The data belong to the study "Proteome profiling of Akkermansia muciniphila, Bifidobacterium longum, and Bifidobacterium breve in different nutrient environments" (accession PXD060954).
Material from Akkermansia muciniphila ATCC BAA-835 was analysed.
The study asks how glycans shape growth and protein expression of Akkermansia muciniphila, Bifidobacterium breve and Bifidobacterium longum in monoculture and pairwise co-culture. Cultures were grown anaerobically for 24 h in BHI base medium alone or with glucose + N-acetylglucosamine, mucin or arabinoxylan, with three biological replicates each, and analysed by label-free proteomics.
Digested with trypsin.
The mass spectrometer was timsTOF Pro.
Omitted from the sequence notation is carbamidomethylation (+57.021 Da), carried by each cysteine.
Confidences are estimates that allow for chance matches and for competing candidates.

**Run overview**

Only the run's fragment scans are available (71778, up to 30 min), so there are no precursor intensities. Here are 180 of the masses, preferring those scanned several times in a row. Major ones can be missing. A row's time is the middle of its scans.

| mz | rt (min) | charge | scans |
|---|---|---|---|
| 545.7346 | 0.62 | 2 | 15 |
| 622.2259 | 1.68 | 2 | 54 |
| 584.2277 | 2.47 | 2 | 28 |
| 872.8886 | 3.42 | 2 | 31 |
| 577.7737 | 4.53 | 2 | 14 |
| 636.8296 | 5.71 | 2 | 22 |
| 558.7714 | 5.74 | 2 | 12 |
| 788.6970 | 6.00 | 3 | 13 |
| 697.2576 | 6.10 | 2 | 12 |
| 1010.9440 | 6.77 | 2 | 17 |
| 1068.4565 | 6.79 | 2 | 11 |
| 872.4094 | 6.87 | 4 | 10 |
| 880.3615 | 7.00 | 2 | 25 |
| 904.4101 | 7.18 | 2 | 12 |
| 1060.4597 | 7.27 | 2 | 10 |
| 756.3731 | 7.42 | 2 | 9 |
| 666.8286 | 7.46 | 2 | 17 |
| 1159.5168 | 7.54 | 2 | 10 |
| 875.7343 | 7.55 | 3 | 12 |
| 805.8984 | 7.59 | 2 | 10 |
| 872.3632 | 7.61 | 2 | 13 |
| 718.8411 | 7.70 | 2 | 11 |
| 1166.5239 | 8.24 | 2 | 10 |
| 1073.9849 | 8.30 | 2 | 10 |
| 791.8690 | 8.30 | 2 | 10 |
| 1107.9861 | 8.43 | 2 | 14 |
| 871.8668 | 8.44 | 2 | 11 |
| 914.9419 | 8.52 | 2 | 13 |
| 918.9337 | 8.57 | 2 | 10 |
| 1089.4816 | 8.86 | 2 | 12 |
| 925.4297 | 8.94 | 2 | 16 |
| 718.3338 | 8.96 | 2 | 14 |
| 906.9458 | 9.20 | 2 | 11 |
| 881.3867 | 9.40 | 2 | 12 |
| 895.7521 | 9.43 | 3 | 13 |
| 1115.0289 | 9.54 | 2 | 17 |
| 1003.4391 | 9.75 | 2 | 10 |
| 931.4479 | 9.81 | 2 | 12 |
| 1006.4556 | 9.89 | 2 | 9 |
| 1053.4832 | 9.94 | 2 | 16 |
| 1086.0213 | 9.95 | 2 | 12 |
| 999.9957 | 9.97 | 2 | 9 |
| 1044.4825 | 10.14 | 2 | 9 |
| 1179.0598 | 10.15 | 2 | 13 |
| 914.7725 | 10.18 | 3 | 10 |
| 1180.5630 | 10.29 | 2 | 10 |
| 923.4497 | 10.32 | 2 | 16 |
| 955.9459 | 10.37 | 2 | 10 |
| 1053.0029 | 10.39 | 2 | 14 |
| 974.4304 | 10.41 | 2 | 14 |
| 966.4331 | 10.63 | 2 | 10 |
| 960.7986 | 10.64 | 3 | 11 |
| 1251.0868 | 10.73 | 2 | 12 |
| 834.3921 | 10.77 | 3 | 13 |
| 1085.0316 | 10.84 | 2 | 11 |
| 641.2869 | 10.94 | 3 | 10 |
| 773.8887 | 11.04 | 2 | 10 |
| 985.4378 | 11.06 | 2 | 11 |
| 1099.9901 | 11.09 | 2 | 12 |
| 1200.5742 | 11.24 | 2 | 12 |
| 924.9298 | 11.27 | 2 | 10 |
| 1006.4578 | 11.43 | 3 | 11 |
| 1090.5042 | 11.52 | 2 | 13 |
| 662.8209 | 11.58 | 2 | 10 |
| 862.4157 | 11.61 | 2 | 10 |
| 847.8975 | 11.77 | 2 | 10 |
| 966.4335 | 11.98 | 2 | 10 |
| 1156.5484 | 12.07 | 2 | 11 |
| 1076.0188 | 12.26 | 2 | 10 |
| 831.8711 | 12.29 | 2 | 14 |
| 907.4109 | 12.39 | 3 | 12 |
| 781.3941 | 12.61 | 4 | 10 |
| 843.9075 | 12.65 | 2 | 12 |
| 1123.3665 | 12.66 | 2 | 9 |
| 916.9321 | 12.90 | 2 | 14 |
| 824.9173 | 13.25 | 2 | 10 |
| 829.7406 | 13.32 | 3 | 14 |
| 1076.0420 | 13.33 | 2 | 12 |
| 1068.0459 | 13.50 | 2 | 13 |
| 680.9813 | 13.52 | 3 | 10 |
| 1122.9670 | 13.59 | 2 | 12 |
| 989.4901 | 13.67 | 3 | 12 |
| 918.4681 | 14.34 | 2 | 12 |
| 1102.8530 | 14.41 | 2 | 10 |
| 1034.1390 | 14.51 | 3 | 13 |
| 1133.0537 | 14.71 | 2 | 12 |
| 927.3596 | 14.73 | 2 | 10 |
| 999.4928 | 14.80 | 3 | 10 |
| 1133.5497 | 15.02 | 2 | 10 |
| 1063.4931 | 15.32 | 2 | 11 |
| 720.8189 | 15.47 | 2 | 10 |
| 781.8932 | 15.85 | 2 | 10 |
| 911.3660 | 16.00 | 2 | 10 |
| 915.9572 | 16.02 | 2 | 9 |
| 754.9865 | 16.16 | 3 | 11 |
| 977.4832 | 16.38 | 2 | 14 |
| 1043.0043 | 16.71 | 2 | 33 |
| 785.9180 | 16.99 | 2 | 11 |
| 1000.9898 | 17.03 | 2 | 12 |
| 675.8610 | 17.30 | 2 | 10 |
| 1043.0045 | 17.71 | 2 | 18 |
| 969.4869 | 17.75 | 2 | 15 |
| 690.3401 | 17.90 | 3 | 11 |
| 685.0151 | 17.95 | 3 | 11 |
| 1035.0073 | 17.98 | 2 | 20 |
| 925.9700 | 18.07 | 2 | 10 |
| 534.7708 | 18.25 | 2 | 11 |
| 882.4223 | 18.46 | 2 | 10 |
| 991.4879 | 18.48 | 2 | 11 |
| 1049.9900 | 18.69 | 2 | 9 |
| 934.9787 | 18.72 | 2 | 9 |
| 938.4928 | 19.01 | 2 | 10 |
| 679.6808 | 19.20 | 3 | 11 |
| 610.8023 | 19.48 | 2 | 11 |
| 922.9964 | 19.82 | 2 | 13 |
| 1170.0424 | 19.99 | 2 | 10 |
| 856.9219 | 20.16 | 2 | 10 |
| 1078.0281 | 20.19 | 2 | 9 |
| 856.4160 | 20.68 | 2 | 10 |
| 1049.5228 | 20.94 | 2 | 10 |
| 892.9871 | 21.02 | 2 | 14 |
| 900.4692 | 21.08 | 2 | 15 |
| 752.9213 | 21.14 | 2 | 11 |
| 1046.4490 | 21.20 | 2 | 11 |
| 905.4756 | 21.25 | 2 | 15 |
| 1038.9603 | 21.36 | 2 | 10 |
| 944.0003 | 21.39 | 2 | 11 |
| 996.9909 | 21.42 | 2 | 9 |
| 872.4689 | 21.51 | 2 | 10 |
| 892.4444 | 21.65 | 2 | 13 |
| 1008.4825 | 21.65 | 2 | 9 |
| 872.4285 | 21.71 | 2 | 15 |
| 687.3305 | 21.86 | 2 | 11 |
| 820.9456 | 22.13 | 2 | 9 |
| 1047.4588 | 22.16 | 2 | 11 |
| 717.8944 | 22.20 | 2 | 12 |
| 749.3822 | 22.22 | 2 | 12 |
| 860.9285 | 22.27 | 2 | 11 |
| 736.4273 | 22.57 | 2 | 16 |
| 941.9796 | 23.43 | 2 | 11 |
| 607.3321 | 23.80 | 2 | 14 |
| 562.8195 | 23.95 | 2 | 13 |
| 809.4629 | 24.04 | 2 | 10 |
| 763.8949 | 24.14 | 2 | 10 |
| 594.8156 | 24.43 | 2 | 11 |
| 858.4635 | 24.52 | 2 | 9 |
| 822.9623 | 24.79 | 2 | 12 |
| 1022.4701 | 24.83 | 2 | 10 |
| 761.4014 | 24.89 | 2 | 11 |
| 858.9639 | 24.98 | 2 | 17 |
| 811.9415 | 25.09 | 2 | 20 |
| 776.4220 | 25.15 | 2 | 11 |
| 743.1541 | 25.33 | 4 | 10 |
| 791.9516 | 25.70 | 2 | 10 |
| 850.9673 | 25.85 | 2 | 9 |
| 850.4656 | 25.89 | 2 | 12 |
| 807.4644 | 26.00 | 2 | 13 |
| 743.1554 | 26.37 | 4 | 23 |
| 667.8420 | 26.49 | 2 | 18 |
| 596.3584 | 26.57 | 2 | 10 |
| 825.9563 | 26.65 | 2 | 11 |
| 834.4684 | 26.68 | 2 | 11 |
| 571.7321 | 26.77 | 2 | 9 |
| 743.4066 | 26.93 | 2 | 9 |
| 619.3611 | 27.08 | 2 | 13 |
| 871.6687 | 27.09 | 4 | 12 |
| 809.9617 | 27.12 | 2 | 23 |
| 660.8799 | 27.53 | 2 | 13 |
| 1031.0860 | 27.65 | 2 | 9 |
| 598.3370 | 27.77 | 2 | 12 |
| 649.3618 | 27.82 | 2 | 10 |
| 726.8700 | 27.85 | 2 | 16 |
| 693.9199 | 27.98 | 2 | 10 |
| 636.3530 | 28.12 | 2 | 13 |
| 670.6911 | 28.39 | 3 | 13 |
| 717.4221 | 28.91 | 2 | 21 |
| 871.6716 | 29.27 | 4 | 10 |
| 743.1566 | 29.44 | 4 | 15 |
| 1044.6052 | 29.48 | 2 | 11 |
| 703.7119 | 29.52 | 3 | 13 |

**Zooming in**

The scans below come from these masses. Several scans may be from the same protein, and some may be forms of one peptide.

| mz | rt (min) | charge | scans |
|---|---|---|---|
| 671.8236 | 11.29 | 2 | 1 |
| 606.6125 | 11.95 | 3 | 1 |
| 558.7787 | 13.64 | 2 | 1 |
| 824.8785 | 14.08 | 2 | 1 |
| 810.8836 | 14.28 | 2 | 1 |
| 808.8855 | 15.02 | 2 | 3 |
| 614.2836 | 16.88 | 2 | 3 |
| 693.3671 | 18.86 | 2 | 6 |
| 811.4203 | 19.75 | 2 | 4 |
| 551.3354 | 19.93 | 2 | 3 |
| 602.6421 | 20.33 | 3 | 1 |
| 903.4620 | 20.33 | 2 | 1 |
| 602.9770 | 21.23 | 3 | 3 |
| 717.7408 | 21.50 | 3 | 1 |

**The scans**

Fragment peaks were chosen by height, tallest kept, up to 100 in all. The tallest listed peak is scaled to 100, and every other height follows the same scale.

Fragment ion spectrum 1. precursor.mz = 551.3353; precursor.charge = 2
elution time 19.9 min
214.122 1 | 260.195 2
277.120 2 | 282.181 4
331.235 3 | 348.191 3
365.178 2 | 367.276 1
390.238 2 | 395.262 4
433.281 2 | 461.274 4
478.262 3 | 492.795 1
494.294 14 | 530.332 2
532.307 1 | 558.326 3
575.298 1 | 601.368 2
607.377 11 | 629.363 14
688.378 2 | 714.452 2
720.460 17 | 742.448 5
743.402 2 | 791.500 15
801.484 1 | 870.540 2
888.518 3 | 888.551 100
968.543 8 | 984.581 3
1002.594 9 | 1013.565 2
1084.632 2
Leading candidate: VNPALLYALK [confident]
From: Histidinol dehydrogenase (Amuc_1714, B2UMH6)
Marked peaks: 260.20 (y2), 282.18 (internal-PAL), 331.24 (y3), 348.19 (internal-LYA), 365.18 (b4-17), 390.24 (internal-LLY), 395.26 (internal-PALL), 461.27 (internal-ALLY), 478.26 (b5-17), 494.29 (y4), 558.33 (internal-PALLY), 607.38 (y5), 629.36 (internal-PALLYA), 720.46 (y6), 791.50 (y7), 888.55 (y8), 1002.59 (y9)

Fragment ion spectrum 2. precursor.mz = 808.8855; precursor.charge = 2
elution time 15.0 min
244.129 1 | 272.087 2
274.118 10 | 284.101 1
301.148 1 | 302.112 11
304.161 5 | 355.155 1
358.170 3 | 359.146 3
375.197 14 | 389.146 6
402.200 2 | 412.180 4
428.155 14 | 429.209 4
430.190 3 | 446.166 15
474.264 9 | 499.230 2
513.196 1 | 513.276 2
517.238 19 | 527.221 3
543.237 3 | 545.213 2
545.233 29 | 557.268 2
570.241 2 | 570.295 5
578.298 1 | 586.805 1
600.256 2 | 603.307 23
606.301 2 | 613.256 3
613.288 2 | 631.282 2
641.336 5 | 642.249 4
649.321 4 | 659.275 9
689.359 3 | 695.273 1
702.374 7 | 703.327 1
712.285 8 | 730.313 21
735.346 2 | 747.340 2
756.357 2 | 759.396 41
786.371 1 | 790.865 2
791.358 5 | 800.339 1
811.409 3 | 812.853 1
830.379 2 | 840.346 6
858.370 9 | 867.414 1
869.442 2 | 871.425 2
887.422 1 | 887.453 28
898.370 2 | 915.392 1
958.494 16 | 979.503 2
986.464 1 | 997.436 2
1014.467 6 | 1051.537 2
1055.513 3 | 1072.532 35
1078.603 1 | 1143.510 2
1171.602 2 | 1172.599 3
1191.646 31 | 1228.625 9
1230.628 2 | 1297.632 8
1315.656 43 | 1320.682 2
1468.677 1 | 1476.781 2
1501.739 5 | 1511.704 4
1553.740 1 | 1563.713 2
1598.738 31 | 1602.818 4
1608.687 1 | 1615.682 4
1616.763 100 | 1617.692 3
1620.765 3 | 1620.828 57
Leading candidate: DWSGVNAQGVEVAER [confident]
From: Histidinol dehydrogenase (Amuc_1714, B2UMH6)
Marked peaks: 244.13 (internal-SGV), 274.12 (a2), 284.10 (b2-18), 302.11 (b2), 304.16 (y2), 358.17 (y3-17), 375.20 (y3), 389.15 (b3), 428.16 (b4-18), 446.17 (b4), 474.26 (y4), 517.24 (a5), 527.22 (b5-18), 545.23 (b5), 603.31 (y5), 606.30 (y12-17(2+)), 631.28 (a6), 642.25 (b6-17), 649.32 (y13-18(2+)), 659.28 (b6), 702.37 (y6), 730.31 (b7), 759.40 (y7), 830.38 (a8), 858.37 (b8), 869.44 (y8-18), 887.45 (y8), 898.37 (b9-17), 915.39 (b9), 958.49 (y9), 986.46 (a10), 997.44 (b10-17), 1014.47 (b10), 1055.51 (y10-17), 1072.53 (y10), 1143.51 (b11), 1171.60 (y11), 1228.63 (y12), 1315.66 (y13), 1501.74 (y14), 1616.76 (precursor)

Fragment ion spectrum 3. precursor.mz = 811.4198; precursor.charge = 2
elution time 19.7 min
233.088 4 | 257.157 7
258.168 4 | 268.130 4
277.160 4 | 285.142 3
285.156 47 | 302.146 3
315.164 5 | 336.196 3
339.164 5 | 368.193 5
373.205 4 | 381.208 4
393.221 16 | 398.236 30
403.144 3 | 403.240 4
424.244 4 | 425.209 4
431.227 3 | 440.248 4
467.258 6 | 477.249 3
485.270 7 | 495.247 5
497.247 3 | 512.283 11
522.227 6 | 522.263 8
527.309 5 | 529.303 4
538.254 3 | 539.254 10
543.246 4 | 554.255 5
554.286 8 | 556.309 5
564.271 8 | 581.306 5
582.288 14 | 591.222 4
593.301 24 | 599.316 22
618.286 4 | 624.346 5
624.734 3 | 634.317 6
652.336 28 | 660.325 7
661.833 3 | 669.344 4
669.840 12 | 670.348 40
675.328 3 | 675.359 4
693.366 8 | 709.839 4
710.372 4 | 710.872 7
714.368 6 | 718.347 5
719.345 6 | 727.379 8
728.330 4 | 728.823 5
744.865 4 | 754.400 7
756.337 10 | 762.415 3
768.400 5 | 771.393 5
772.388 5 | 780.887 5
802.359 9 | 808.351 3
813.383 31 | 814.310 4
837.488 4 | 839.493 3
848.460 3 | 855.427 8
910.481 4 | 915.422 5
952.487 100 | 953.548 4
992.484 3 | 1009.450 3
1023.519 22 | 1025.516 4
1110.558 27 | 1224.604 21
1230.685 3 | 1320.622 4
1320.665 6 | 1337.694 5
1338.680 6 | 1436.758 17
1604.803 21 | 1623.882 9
Leading candidate: NAVLNSAPYVAEFAR [confident]
From: Histidinol dehydrogenase (Amuc_1714, B2UMH6)
Marked peaks: 257.16 (a3), 268.13 (b3-17), 285.16 (b3), 315.16 (internal-LNS), 381.21 (b4-17), 393.22 (y3), 398.24 (b4), 431.23 (internal-APYV), 495.25 (b5-17), 512.28 (b5), 522.26 (y4), 581.31 (b6-18), 582.29 (b6-17), 593.30 (y5), 599.32 (b6), 652.34 (b7-18), 669.34 (y12(2+)), 670.35 (b7), 675.36 (y6-17), 710.37 (y13-17(2+)), 710.87 (y13-17(2+) M+1), 754.40 (y14(2+)), 855.43 (y7), 952.49 (y8), 1023.52 (y9), 1110.56 (y10), 1224.60 (y11), 1320.67 (y12-17), 1337.69 (y12), 1436.76 (y13)

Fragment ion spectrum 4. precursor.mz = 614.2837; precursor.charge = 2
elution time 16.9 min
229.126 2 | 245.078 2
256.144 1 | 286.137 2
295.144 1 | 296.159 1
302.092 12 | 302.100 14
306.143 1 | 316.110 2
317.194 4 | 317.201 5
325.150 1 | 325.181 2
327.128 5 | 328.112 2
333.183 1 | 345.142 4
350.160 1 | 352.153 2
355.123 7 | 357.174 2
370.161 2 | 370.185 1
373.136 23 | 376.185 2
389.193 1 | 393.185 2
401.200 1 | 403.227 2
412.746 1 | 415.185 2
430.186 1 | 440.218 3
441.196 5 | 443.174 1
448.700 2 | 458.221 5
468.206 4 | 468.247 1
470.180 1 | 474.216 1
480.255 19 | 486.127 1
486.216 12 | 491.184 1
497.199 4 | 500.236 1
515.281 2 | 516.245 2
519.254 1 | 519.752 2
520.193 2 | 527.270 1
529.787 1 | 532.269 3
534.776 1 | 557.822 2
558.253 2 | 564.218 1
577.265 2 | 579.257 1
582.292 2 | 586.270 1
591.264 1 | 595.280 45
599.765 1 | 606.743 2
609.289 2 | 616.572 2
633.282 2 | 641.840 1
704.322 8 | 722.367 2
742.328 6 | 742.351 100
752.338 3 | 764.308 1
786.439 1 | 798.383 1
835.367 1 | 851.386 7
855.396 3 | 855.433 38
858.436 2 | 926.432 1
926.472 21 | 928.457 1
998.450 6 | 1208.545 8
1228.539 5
Leading candidate: GDEALFDYAAR [confident]
From: Histidinol dehydrogenase (Amuc_1714, B2UMH6)
Marked peaks: 229.13 (y2-17), 245.08 (internal-DE), 302.10 (b3), 306.14 (internal-YAA), 317.19 (y3), 345.14 (a4), 355.12 (b4-18), 373.14 (b4), 458.22 (a5), 468.21 (b5-18), 480.26 (y4), 486.22 (b5), 497.20 (internal-FDYA), 519.25 (y9-18(2+)), 519.75 (y9-17(2+)), 577.27 (y5-18), 595.28 (y5), 633.28 (b6), 742.35 (y6), 855.43 (y7), 926.47 (y8)
Probably mixed in: VEFFGDEVER (2+, m/z 613.79): 376.19 (b3), 403.23 (y3), 532.27 (y4), 704.32 (y6), 851.39 (y7), 998.45 (y8)

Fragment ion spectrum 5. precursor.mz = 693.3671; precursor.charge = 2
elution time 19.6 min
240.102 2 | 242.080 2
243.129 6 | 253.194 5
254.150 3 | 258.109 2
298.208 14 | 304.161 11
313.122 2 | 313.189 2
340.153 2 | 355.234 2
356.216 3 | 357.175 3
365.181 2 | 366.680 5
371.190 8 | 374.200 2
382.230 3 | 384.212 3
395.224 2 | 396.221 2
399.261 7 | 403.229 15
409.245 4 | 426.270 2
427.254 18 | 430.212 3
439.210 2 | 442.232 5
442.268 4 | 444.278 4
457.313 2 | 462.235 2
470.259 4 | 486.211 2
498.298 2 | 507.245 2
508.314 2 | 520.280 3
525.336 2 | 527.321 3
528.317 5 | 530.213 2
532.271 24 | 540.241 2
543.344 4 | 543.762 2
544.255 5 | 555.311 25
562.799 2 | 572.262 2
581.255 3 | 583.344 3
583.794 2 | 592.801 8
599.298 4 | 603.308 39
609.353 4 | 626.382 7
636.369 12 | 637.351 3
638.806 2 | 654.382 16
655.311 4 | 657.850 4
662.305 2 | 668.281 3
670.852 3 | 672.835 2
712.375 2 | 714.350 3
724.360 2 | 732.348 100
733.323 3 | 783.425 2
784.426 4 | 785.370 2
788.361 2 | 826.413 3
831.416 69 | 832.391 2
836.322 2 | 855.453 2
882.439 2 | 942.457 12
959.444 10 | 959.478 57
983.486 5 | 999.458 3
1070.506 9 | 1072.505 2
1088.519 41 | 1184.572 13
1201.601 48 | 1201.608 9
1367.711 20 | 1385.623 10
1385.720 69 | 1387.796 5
Leading candidate: ALLEQVEAEVER [confident]
From: Histidinol dehydrogenase (Amuc_1714, B2UMH6)
Marked peaks: 258.11 (internal-EQ), 298.21 (b3), 304.16 (y2), 356.22 (internal-LLE), 357.18 (internal-EQV), 366.68 (y6(2+)), 371.19 (internal-LEQ), 399.26 (a4), 403.23 (y3), 409.25 (b4-18), 427.25 (b4), 470.26 (internal-LEQV), 527.32 (a5), 532.27 (y4), 555.31 (b5), 603.31 (y5), 626.38 (a6), 636.37 (b6-18), 637.35 (b6-17), 654.38 (b6), 657.85 (y11(2+)), 714.35 (y6-18), 732.35 (y6), 783.43 (b7), 831.42 (y7), 942.46 (y8-17), 959.48 (y8), 1070.51 (y9-18), 1088.52 (y9), 1184.57 (y10-17), 1201.61 (y10), 1385.72 (precursor)

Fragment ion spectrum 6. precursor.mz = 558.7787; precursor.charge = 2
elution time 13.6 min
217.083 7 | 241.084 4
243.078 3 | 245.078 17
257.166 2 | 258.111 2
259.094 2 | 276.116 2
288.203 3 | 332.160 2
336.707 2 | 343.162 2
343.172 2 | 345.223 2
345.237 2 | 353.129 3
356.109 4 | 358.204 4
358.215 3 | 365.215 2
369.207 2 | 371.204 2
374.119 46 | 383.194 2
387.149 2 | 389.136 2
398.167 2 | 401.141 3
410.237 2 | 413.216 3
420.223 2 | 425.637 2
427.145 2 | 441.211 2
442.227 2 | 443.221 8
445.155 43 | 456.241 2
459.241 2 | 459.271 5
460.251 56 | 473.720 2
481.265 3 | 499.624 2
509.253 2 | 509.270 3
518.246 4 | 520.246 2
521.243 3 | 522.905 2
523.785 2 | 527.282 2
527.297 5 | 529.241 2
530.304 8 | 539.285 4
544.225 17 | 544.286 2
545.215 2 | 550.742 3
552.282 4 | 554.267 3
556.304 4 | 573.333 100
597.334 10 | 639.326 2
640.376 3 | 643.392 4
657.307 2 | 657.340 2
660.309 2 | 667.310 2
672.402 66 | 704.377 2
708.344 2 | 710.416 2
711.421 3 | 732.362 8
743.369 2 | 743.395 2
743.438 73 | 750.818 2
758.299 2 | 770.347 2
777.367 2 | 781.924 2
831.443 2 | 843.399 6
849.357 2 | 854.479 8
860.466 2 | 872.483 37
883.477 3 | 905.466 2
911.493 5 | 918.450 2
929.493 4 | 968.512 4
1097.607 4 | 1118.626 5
Leading candidate: DEEAVLN(+0.98)GIR [confident]
From: Histidinol dehydrogenase (Amuc_1714, B2UMH6)
Marked peaks: 217.08 (a2), 241.08 (internal-EE-18), 245.08 (b2), 259.09 (internal-EE), 288.20 (y2), 336.71 (y6(2+)), 345.22 (y3), 356.11 (b3-18), 374.12 (b3), 427.15 (b4-18), 443.22 (y4-17), 445.16 (b4), 460.25 (y4), 544.23 (b5), 556.30 (y5-17), 573.33 (y5), 657.31 (b6), 672.40 (y6), 743.44 (y7), 854.48 (y8-18), 872.48 (y8)

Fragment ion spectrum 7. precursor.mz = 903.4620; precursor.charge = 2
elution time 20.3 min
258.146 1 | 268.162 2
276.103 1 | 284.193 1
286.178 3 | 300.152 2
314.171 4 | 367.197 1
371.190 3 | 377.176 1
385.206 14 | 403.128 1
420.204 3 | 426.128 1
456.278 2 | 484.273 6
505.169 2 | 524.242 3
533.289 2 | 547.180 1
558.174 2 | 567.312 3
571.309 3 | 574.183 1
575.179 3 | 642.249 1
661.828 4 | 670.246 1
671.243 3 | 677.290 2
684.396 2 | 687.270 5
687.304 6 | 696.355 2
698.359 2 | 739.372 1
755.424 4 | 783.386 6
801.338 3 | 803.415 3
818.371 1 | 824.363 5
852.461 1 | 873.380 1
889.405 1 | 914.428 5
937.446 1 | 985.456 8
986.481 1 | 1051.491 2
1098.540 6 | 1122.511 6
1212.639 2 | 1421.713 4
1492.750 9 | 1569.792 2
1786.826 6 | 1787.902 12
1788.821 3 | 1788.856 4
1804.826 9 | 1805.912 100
Leading candidate: EAIAVSLANIHYFSDR [confident]
From: Histidinol dehydrogenase (Amuc_1714, B2UMH6)
Marked peaks: 258.15 (internal-AVS), 284.19 (internal-IAV), 286.18 (a3), 314.17 (b3), 367.20 (b4-18), 377.18 (y3), 385.21 (b4), 456.28 (a5), 484.27 (b5), 524.24 (y4), 571.31 (b6), 661.83 (y11(2+)), 684.40 (b7), 687.30 (y5), 755.42 (b8), 803.42 (y14(2+)), 824.36 (y6), 937.45 (y7), 1051.49 (y8), 1122.51 (y9), 1421.71 (y12), 1492.75 (y13), 1805.91 (precursor)

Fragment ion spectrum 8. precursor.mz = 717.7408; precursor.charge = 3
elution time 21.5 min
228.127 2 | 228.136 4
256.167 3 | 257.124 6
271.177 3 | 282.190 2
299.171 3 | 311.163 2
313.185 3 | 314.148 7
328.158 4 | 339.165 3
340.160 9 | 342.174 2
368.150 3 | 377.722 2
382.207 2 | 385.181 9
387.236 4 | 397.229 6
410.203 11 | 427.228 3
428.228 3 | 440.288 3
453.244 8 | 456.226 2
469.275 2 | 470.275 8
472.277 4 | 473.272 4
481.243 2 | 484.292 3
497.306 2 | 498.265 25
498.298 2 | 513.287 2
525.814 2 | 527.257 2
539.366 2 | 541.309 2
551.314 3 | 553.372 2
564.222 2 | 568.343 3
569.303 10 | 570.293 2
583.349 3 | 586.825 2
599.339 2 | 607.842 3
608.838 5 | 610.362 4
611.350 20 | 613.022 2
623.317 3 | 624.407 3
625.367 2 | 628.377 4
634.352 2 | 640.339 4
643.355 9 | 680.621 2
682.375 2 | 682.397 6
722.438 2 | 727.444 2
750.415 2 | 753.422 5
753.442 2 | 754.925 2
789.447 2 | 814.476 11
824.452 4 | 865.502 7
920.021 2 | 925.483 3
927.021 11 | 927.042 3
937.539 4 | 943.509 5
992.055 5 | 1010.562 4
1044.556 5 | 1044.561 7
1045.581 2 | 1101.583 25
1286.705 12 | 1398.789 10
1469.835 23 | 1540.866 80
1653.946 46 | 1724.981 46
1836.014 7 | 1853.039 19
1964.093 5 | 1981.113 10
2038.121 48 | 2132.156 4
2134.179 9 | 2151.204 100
Leading candidate: IGGAQAIAALALGTESVRPVEK [confident]
From: Histidinol dehydrogenase (Amuc_1714, B2UMH6)
Marked peaks: 228.13 (y4-17(2+)), 228.14 (b3), 256.17 (internal-AIA), 257.12 (internal-GAQ), 271.18 (a4), 299.17 (b4), 313.19 (internal-QAI), 328.16 (internal-GAQA), 410.20 (b5-17), 427.23 (b5), 472.28 (y4), 481.24 (b6-17), 498.27 (b6), 607.84 (y11(2+)), 610.36 (y5-18), 611.35 (b7), 628.38 (y5), 634.35 (y12-18(2+)), 643.36 (y12(2+)), 682.40 (b8), 727.44 (y6), 753.42 (b9), 814.48 (y7), 927.02 (y18(2+)), 937.54 (b11), 943.51 (y8), 1010.56 (y21-18(2+)), 1044.56 (y9), 1101.58 (y10), 1398.79 (y13), 1469.84 (y14), 1540.87 (y15), 1653.95 (y16), 1724.98 (y17), 1836.01 (y18-17), 1853.04 (y18), 1964.09 (y20-17), 1981.11 (y20), 2038.12 (y21), 2151.20 (precursor)

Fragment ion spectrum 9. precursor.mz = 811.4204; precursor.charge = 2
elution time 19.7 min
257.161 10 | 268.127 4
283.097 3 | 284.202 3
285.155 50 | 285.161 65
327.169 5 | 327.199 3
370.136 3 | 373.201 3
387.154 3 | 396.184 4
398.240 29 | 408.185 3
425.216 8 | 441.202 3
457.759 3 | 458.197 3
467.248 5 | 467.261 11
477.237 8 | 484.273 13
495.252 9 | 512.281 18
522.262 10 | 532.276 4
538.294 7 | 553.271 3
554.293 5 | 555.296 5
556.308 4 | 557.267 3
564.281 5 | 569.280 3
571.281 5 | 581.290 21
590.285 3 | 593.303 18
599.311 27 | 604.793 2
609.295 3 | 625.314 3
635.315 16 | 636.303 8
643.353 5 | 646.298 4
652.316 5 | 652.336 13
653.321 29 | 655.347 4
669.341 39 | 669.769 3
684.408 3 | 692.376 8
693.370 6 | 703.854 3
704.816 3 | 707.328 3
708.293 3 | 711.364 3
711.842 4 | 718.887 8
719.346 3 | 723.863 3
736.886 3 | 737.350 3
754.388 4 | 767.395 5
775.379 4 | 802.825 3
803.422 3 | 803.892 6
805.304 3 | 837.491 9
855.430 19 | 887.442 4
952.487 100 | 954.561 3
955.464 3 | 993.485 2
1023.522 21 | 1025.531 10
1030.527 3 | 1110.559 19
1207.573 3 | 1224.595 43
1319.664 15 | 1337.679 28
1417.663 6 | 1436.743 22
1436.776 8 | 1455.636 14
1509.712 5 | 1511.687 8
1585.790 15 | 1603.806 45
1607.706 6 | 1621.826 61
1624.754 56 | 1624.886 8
The same precursor as scan 3 and at about the same time. Shared peaks include scan 3's y8, y9, y10, y11, y12, y12(2+), y13 and y14(2+).
Leading candidate: NAVLNSAPYVAEFAR [confident]
From: Histidinol dehydrogenase (Amuc_1714, B2UMH6)
Marked peaks: 257.16 (a3), 268.13 (b3-17), 285.16 (b3), 327.20 (internal-VLN), 398.24 (b4), 495.25 (b5-17), 512.28 (b5), 522.26 (y4), 593.30 (y5), 599.31 (b6), 652.34 (b7-18), 653.32 (b7-17), 669.34 (y12(2+)), 692.38 (y6), 718.89 (y13(2+)), 754.39 (y14(2+)), 767.40 (b8), 855.43 (y7), 952.49 (y8), 1023.52 (y9), 1110.56 (y10), 1207.57 (y11-17), 1224.60 (y11), 1319.66 (y12-18), 1337.68 (y12), 1436.74 (y13), 1621.83 (precursor)

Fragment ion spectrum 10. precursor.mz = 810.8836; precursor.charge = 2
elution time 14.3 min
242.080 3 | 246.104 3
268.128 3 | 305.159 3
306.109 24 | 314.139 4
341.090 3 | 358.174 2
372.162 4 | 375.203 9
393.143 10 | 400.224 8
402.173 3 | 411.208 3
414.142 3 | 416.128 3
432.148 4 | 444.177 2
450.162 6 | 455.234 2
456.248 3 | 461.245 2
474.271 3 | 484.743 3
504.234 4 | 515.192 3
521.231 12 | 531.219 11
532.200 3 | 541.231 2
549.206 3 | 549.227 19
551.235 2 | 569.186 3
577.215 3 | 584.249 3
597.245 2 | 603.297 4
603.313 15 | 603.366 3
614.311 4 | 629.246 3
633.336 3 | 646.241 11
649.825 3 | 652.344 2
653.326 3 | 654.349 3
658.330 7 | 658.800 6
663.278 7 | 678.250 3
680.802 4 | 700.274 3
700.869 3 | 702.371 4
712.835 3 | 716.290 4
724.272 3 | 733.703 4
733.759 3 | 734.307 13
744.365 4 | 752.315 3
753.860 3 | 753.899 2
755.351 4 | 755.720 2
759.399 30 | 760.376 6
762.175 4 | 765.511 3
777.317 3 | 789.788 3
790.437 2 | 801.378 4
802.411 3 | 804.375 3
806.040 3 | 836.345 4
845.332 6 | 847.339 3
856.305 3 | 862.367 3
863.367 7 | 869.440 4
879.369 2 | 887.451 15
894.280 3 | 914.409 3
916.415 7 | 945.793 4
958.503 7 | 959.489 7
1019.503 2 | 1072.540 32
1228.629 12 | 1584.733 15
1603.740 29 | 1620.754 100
Compared with scan 2, the neutral mass is about 4.00 Da heavier. Shared peaks include that scan's y4, y5, y6, y7, y8, y9, y10 and y12. Shifted by that mass: that scan's b2 to 306.11, b3 to 393.14, b4 to 450.16, b5 to 549.23, b6 to 663.28.
Leading candidate: DW(+3.99)SGVNAQGVEVAER [fairly confident]
From: Histidinol dehydrogenase (Amuc_1714, B2UMH6)
Marked peaks: 306.11 (b2), 358.17 (y3-17), 375.20 (y3), 393.14 (b3), 432.15 (b4-18), 450.16 (b4), 456.25 (y4-18), 474.27 (y4), 531.22 (b5-18), 549.23 (b5), 603.31 (y5), 646.24 (b6-17), 649.83 (y13-17(2+)), 658.33 (y13(2+)), 663.28 (b6), 702.37 (y6), 716.29 (b7-18), 734.31 (b7), 744.37 (y14-18(2+)), 759.40 (y7), 845.33 (b8-17), 862.37 (b8), 869.44 (y8-18), 887.45 (y8), 958.50 (y9), 1072.54 (y10), 1228.63 (y12), 1620.75 (precursor)

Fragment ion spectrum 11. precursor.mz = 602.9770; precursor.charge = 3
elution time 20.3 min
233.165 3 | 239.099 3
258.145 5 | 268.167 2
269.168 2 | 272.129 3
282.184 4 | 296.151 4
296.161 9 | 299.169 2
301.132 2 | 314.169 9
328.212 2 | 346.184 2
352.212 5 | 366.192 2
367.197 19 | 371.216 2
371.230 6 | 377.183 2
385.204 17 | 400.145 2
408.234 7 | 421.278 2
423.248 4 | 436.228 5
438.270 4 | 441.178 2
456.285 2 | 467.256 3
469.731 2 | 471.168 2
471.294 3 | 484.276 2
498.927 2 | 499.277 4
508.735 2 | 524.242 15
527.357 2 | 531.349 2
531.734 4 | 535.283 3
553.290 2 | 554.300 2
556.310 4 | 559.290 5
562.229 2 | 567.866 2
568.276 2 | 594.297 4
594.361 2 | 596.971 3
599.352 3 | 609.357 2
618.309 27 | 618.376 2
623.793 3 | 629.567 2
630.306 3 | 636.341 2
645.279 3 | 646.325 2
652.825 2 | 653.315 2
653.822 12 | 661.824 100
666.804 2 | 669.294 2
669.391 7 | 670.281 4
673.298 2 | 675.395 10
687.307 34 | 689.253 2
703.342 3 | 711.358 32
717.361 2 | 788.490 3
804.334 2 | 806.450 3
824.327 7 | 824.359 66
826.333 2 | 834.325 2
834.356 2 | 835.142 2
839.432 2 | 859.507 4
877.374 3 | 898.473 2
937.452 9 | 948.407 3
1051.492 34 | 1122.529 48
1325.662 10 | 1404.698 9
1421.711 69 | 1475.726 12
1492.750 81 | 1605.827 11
Leading candidate: EAIAVSLANIHYFSDR with an M+1 precursor [confident]
From: Histidinol dehydrogenase (Amuc_1714, B2UMH6)
Marked peaks: 258.15 (internal-AVS), 296.16 (b3-18), 299.17 (internal-LAN), 314.17 (b3), 367.20 (b4-18), 371.23 (internal-IAVS), 385.20 (b4), 436.23 (internal-ANIH), 484.28 (b5), 524.24 (y4), 553.29 (b6-18), 596.97 (precursor-17(3+)), 618.31 (y10(2+)), 652.83 (y11-18(2+)), 653.32 (y11-17(2+)), 653.82 (y11-17(2+) M+1), 661.82 (y11(2+)), 669.29 (y5-18), 670.28 (y5-17), 687.31 (y5), 711.36 (y12(2+)), 824.36 (y6), 937.45 (y7), 1051.49 (y8), 1122.53 (y9), 1421.71 (y12), 1475.73 (y13-17), 1492.75 (y13), 1605.83 (y14)

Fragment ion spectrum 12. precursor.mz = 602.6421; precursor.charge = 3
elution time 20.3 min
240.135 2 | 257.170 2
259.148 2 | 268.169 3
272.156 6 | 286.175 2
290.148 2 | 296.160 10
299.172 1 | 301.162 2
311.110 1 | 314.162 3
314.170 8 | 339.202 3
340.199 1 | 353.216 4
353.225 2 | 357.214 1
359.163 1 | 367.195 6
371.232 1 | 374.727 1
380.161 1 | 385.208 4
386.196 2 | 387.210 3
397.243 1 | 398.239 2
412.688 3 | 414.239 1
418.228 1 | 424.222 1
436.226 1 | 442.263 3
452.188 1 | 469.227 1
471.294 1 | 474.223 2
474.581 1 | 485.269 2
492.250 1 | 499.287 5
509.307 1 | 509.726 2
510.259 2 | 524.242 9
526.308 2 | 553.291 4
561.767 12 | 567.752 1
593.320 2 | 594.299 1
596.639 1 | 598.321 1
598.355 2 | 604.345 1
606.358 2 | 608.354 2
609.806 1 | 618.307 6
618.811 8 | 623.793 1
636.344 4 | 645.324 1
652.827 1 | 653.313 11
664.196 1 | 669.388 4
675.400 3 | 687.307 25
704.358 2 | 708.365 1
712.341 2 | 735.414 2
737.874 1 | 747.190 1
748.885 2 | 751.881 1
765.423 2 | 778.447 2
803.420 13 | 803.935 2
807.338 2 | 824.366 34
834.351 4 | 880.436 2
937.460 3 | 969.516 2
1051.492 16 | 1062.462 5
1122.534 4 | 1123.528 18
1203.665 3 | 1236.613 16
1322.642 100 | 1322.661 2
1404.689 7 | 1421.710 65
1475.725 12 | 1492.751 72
The same neutral mass as scan 7, in a different charge state and at about the same time. Recurring here: that scan's y5, y6, y7, y8, y9, y12, y13 and y14(2+).
Leading candidate: EAIAVSLANIHYFSDR [confident]
From: Histidinol dehydrogenase (Amuc_1714, B2UMH6)
Marked peaks: 286.18 (a3), 290.15 (y2), 296.16 (b3-18), 299.17 (internal-LAN), 314.17 (b3), 357.21 (a4), 359.16 (y3-18), 367.20 (b4-18), 385.21 (b4), 412.69 (y6(2+)), 436.23 (internal-ANIH), 469.23 (y7(2+)), 524.24 (y4), 553.29 (b6-18), 561.77 (y9(2+)), 596.64 (precursor-18(3+)), 618.31 (y10(2+)), 618.81 (y10(2+) M+1), 652.83 (y11-18(2+)), 653.31 (y11-17(2+)), 687.31 (y5), 737.87 (y13-18(2+)), 803.42 (y14(2+)), 807.34 (y6-17), 824.37 (y6), 937.46 (y7), 1051.49 (y8), 1122.53 (y9), 1322.64 (y11), 1404.69 (y12-17), 1421.71 (y12), 1475.73 (y13-17), 1492.75 (y13)

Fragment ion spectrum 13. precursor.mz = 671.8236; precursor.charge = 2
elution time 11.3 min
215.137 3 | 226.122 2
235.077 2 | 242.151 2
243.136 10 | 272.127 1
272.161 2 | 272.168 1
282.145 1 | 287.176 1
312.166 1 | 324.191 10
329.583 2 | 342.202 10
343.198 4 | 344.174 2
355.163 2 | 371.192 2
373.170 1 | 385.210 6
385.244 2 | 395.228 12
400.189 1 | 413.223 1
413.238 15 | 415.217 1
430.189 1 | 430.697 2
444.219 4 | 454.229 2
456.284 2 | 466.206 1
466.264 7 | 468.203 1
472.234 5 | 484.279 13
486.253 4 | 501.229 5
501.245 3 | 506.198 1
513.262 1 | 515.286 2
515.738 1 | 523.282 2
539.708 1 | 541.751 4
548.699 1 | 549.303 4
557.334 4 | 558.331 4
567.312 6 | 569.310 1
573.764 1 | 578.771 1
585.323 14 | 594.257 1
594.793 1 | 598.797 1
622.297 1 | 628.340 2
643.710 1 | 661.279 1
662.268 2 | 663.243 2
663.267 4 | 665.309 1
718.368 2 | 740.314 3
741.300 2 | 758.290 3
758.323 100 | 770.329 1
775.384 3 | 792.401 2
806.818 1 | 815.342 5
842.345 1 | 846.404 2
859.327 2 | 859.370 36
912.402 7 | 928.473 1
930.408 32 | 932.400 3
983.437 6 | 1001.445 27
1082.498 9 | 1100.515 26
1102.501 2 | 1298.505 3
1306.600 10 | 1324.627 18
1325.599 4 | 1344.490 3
Leading candidate: EIVAATPCGPDGR [confident]
From: Histidinol dehydrogenase (Amuc_1714, B2UMH6)
Marked peaks: 215.14 (a2), 242.15 (internal-VAA), 243.14 (b2), 324.19 (b3-18), 342.20 (b3), 343.20 (internal-VAAT), 385.24 (a4), 395.23 (b4-18), 413.24 (b4), 430.19 (y8(2+)), 444.22 (y4), 456.28 (a5), 466.26 (b5-18), 484.28 (b5), 501.23 (y10(2+)), 501.25 (y5), 541.75 (y11-18(2+)), 567.31 (b6-18), 585.32 (b6), 740.31 (y7-18), 741.30 (y7-17), 758.32 (y7), 842.35 (y8-17), 859.37 (y8), 912.40 (y9-18), 930.41 (y9), 983.44 (y10-18), 1001.45 (y10), 1082.50 (y11-18), 1100.52 (y11)

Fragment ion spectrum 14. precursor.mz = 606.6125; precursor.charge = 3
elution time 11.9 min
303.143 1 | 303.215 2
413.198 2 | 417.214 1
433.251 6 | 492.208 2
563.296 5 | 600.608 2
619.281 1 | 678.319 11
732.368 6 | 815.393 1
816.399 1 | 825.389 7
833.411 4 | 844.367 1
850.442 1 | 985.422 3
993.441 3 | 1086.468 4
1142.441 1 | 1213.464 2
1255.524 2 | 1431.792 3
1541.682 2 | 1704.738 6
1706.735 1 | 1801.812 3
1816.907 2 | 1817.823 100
Leading candidate: IYRPSDTCFDEMKR [confident]
From: Histidinol dehydrogenase (Amuc_1714, B2UMH6)
Marked peaks: 303.22 (y2), 413.20 (y6(2+)), 417.21 (b7(2+)), 433.25 (b3), 563.30 (y4), 600.61 (precursor-18(3+)), 678.32 (y5), 732.37 (b6), 815.39 (b7-18), 816.40 (b7-17), 825.39 (y6), 833.41 (b7), 844.37 (y13-17(2+)), 985.42 (y7), 993.44 (b8), 1086.47 (y8), 1255.52 (b10), 1541.68 (y12), 1704.74 (y13), 1817.82 (precursor)

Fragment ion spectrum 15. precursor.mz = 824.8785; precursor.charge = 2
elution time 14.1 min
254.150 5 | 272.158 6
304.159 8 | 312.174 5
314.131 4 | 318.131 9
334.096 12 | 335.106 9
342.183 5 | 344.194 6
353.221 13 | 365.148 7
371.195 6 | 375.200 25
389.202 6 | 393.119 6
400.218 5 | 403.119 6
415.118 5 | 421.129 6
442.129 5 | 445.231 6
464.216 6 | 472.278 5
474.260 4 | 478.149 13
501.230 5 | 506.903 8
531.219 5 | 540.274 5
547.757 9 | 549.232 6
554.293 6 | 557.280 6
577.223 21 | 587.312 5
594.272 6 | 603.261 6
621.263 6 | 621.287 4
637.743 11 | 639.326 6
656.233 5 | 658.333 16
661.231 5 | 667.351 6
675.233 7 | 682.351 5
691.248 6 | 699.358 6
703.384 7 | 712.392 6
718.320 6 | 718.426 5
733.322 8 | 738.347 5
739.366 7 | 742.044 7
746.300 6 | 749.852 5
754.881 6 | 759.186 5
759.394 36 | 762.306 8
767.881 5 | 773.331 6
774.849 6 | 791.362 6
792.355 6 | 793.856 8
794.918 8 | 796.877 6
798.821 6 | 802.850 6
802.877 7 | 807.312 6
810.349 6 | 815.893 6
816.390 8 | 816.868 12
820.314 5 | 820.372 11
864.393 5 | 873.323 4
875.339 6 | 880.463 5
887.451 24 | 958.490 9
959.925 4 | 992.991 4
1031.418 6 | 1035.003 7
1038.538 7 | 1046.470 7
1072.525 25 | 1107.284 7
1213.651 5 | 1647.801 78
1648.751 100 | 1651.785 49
Against scan 2, the neutral mass is about 31.99 Da heavier. Shared peaks include that scan's y2, y3, y4, y7, y8, y9 and y10. Shifted by that mass: scan 2's b2 to 334.10, b3 to 421.13, b4 to 478.15, b5 to 577.22, b7 to 762.31.
Leading candidate: DW(+31.99)SGVNAQGVEVAER [fairly confident]
From: Histidinol dehydrogenase (Amuc_1714, B2UMH6)
Marked peaks: 304.16 (y2), 334.10 (b2), 371.20 (y7-18(2+)), 375.20 (y3), 403.12 (b3-18), 421.13 (b3), 474.26 (y4), 478.15 (b4), 577.22 (b5), 658.33 (y13(2+)), 759.39 (y7), 762.31 (b7), 873.32 (b8-17), 887.45 (y8), 958.49 (y9), 1046.47 (b10), 1072.53 (y10), 1648.75 (precursor)

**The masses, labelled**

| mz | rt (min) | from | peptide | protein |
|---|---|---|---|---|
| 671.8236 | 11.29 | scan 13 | EIVAATPCGPDGR | Histidinol dehydrogenase (B2UMH6) |
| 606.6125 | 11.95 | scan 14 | IYRPSDTCFDEMKR | Histidinol dehydrogenase (B2UMH6) |
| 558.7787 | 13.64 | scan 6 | DEEAVLN(+0.98)GIR | Histidinol dehydrogenase (B2UMH6) |
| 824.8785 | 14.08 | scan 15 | DW(+31.99)SGVNAQGVEVAER | Histidinol dehydrogenase (B2UMH6) |
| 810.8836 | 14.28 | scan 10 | DW(+3.99)SGVNAQGVEVAER | Histidinol dehydrogenase (B2UMH6) |
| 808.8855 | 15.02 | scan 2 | DWSGVNAQGVEVAER | Histidinol dehydrogenase (B2UMH6) |
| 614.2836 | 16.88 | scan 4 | GDEALFDYAAR | Histidinol dehydrogenase (B2UMH6) |
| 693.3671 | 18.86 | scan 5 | ALLEQVEAEVER | Histidinol dehydrogenase (B2UMH6) |
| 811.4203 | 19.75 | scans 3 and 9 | NAVLNSAPYVAEFAR | Histidinol dehydrogenase (B2UMH6) |
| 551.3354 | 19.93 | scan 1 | VNPALLYALK | Histidinol dehydrogenase (B2UMH6) |
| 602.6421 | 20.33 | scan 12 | EAIAVSLANIHYFSDR | Histidinol dehydrogenase (B2UMH6) |
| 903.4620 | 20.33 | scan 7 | EAIAVSLANIHYFSDR | Histidinol dehydrogenase (B2UMH6) |
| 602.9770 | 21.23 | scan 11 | EAIAVSLANIHYFSDR with an M+1 precursor | Histidinol dehydrogenase (B2UMH6) |
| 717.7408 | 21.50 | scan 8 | IGGAQAIAALALGTESVRPVEK | Histidinol dehydrogenase (B2UMH6) |

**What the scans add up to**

- Scans 1, 2, 3, 4, 5, 6, 7, 8, 9, 10, 11, 12, 13, 14 and 15: 10 peptides of Histidinol dehydrogenase (Amuc_1714, B2UMH6). These scans cover residues 3-16, 43-53, 84-99, 104-118, 154-176, 186-207, 275-286, 334-343 and 398-412 of its 432 residues.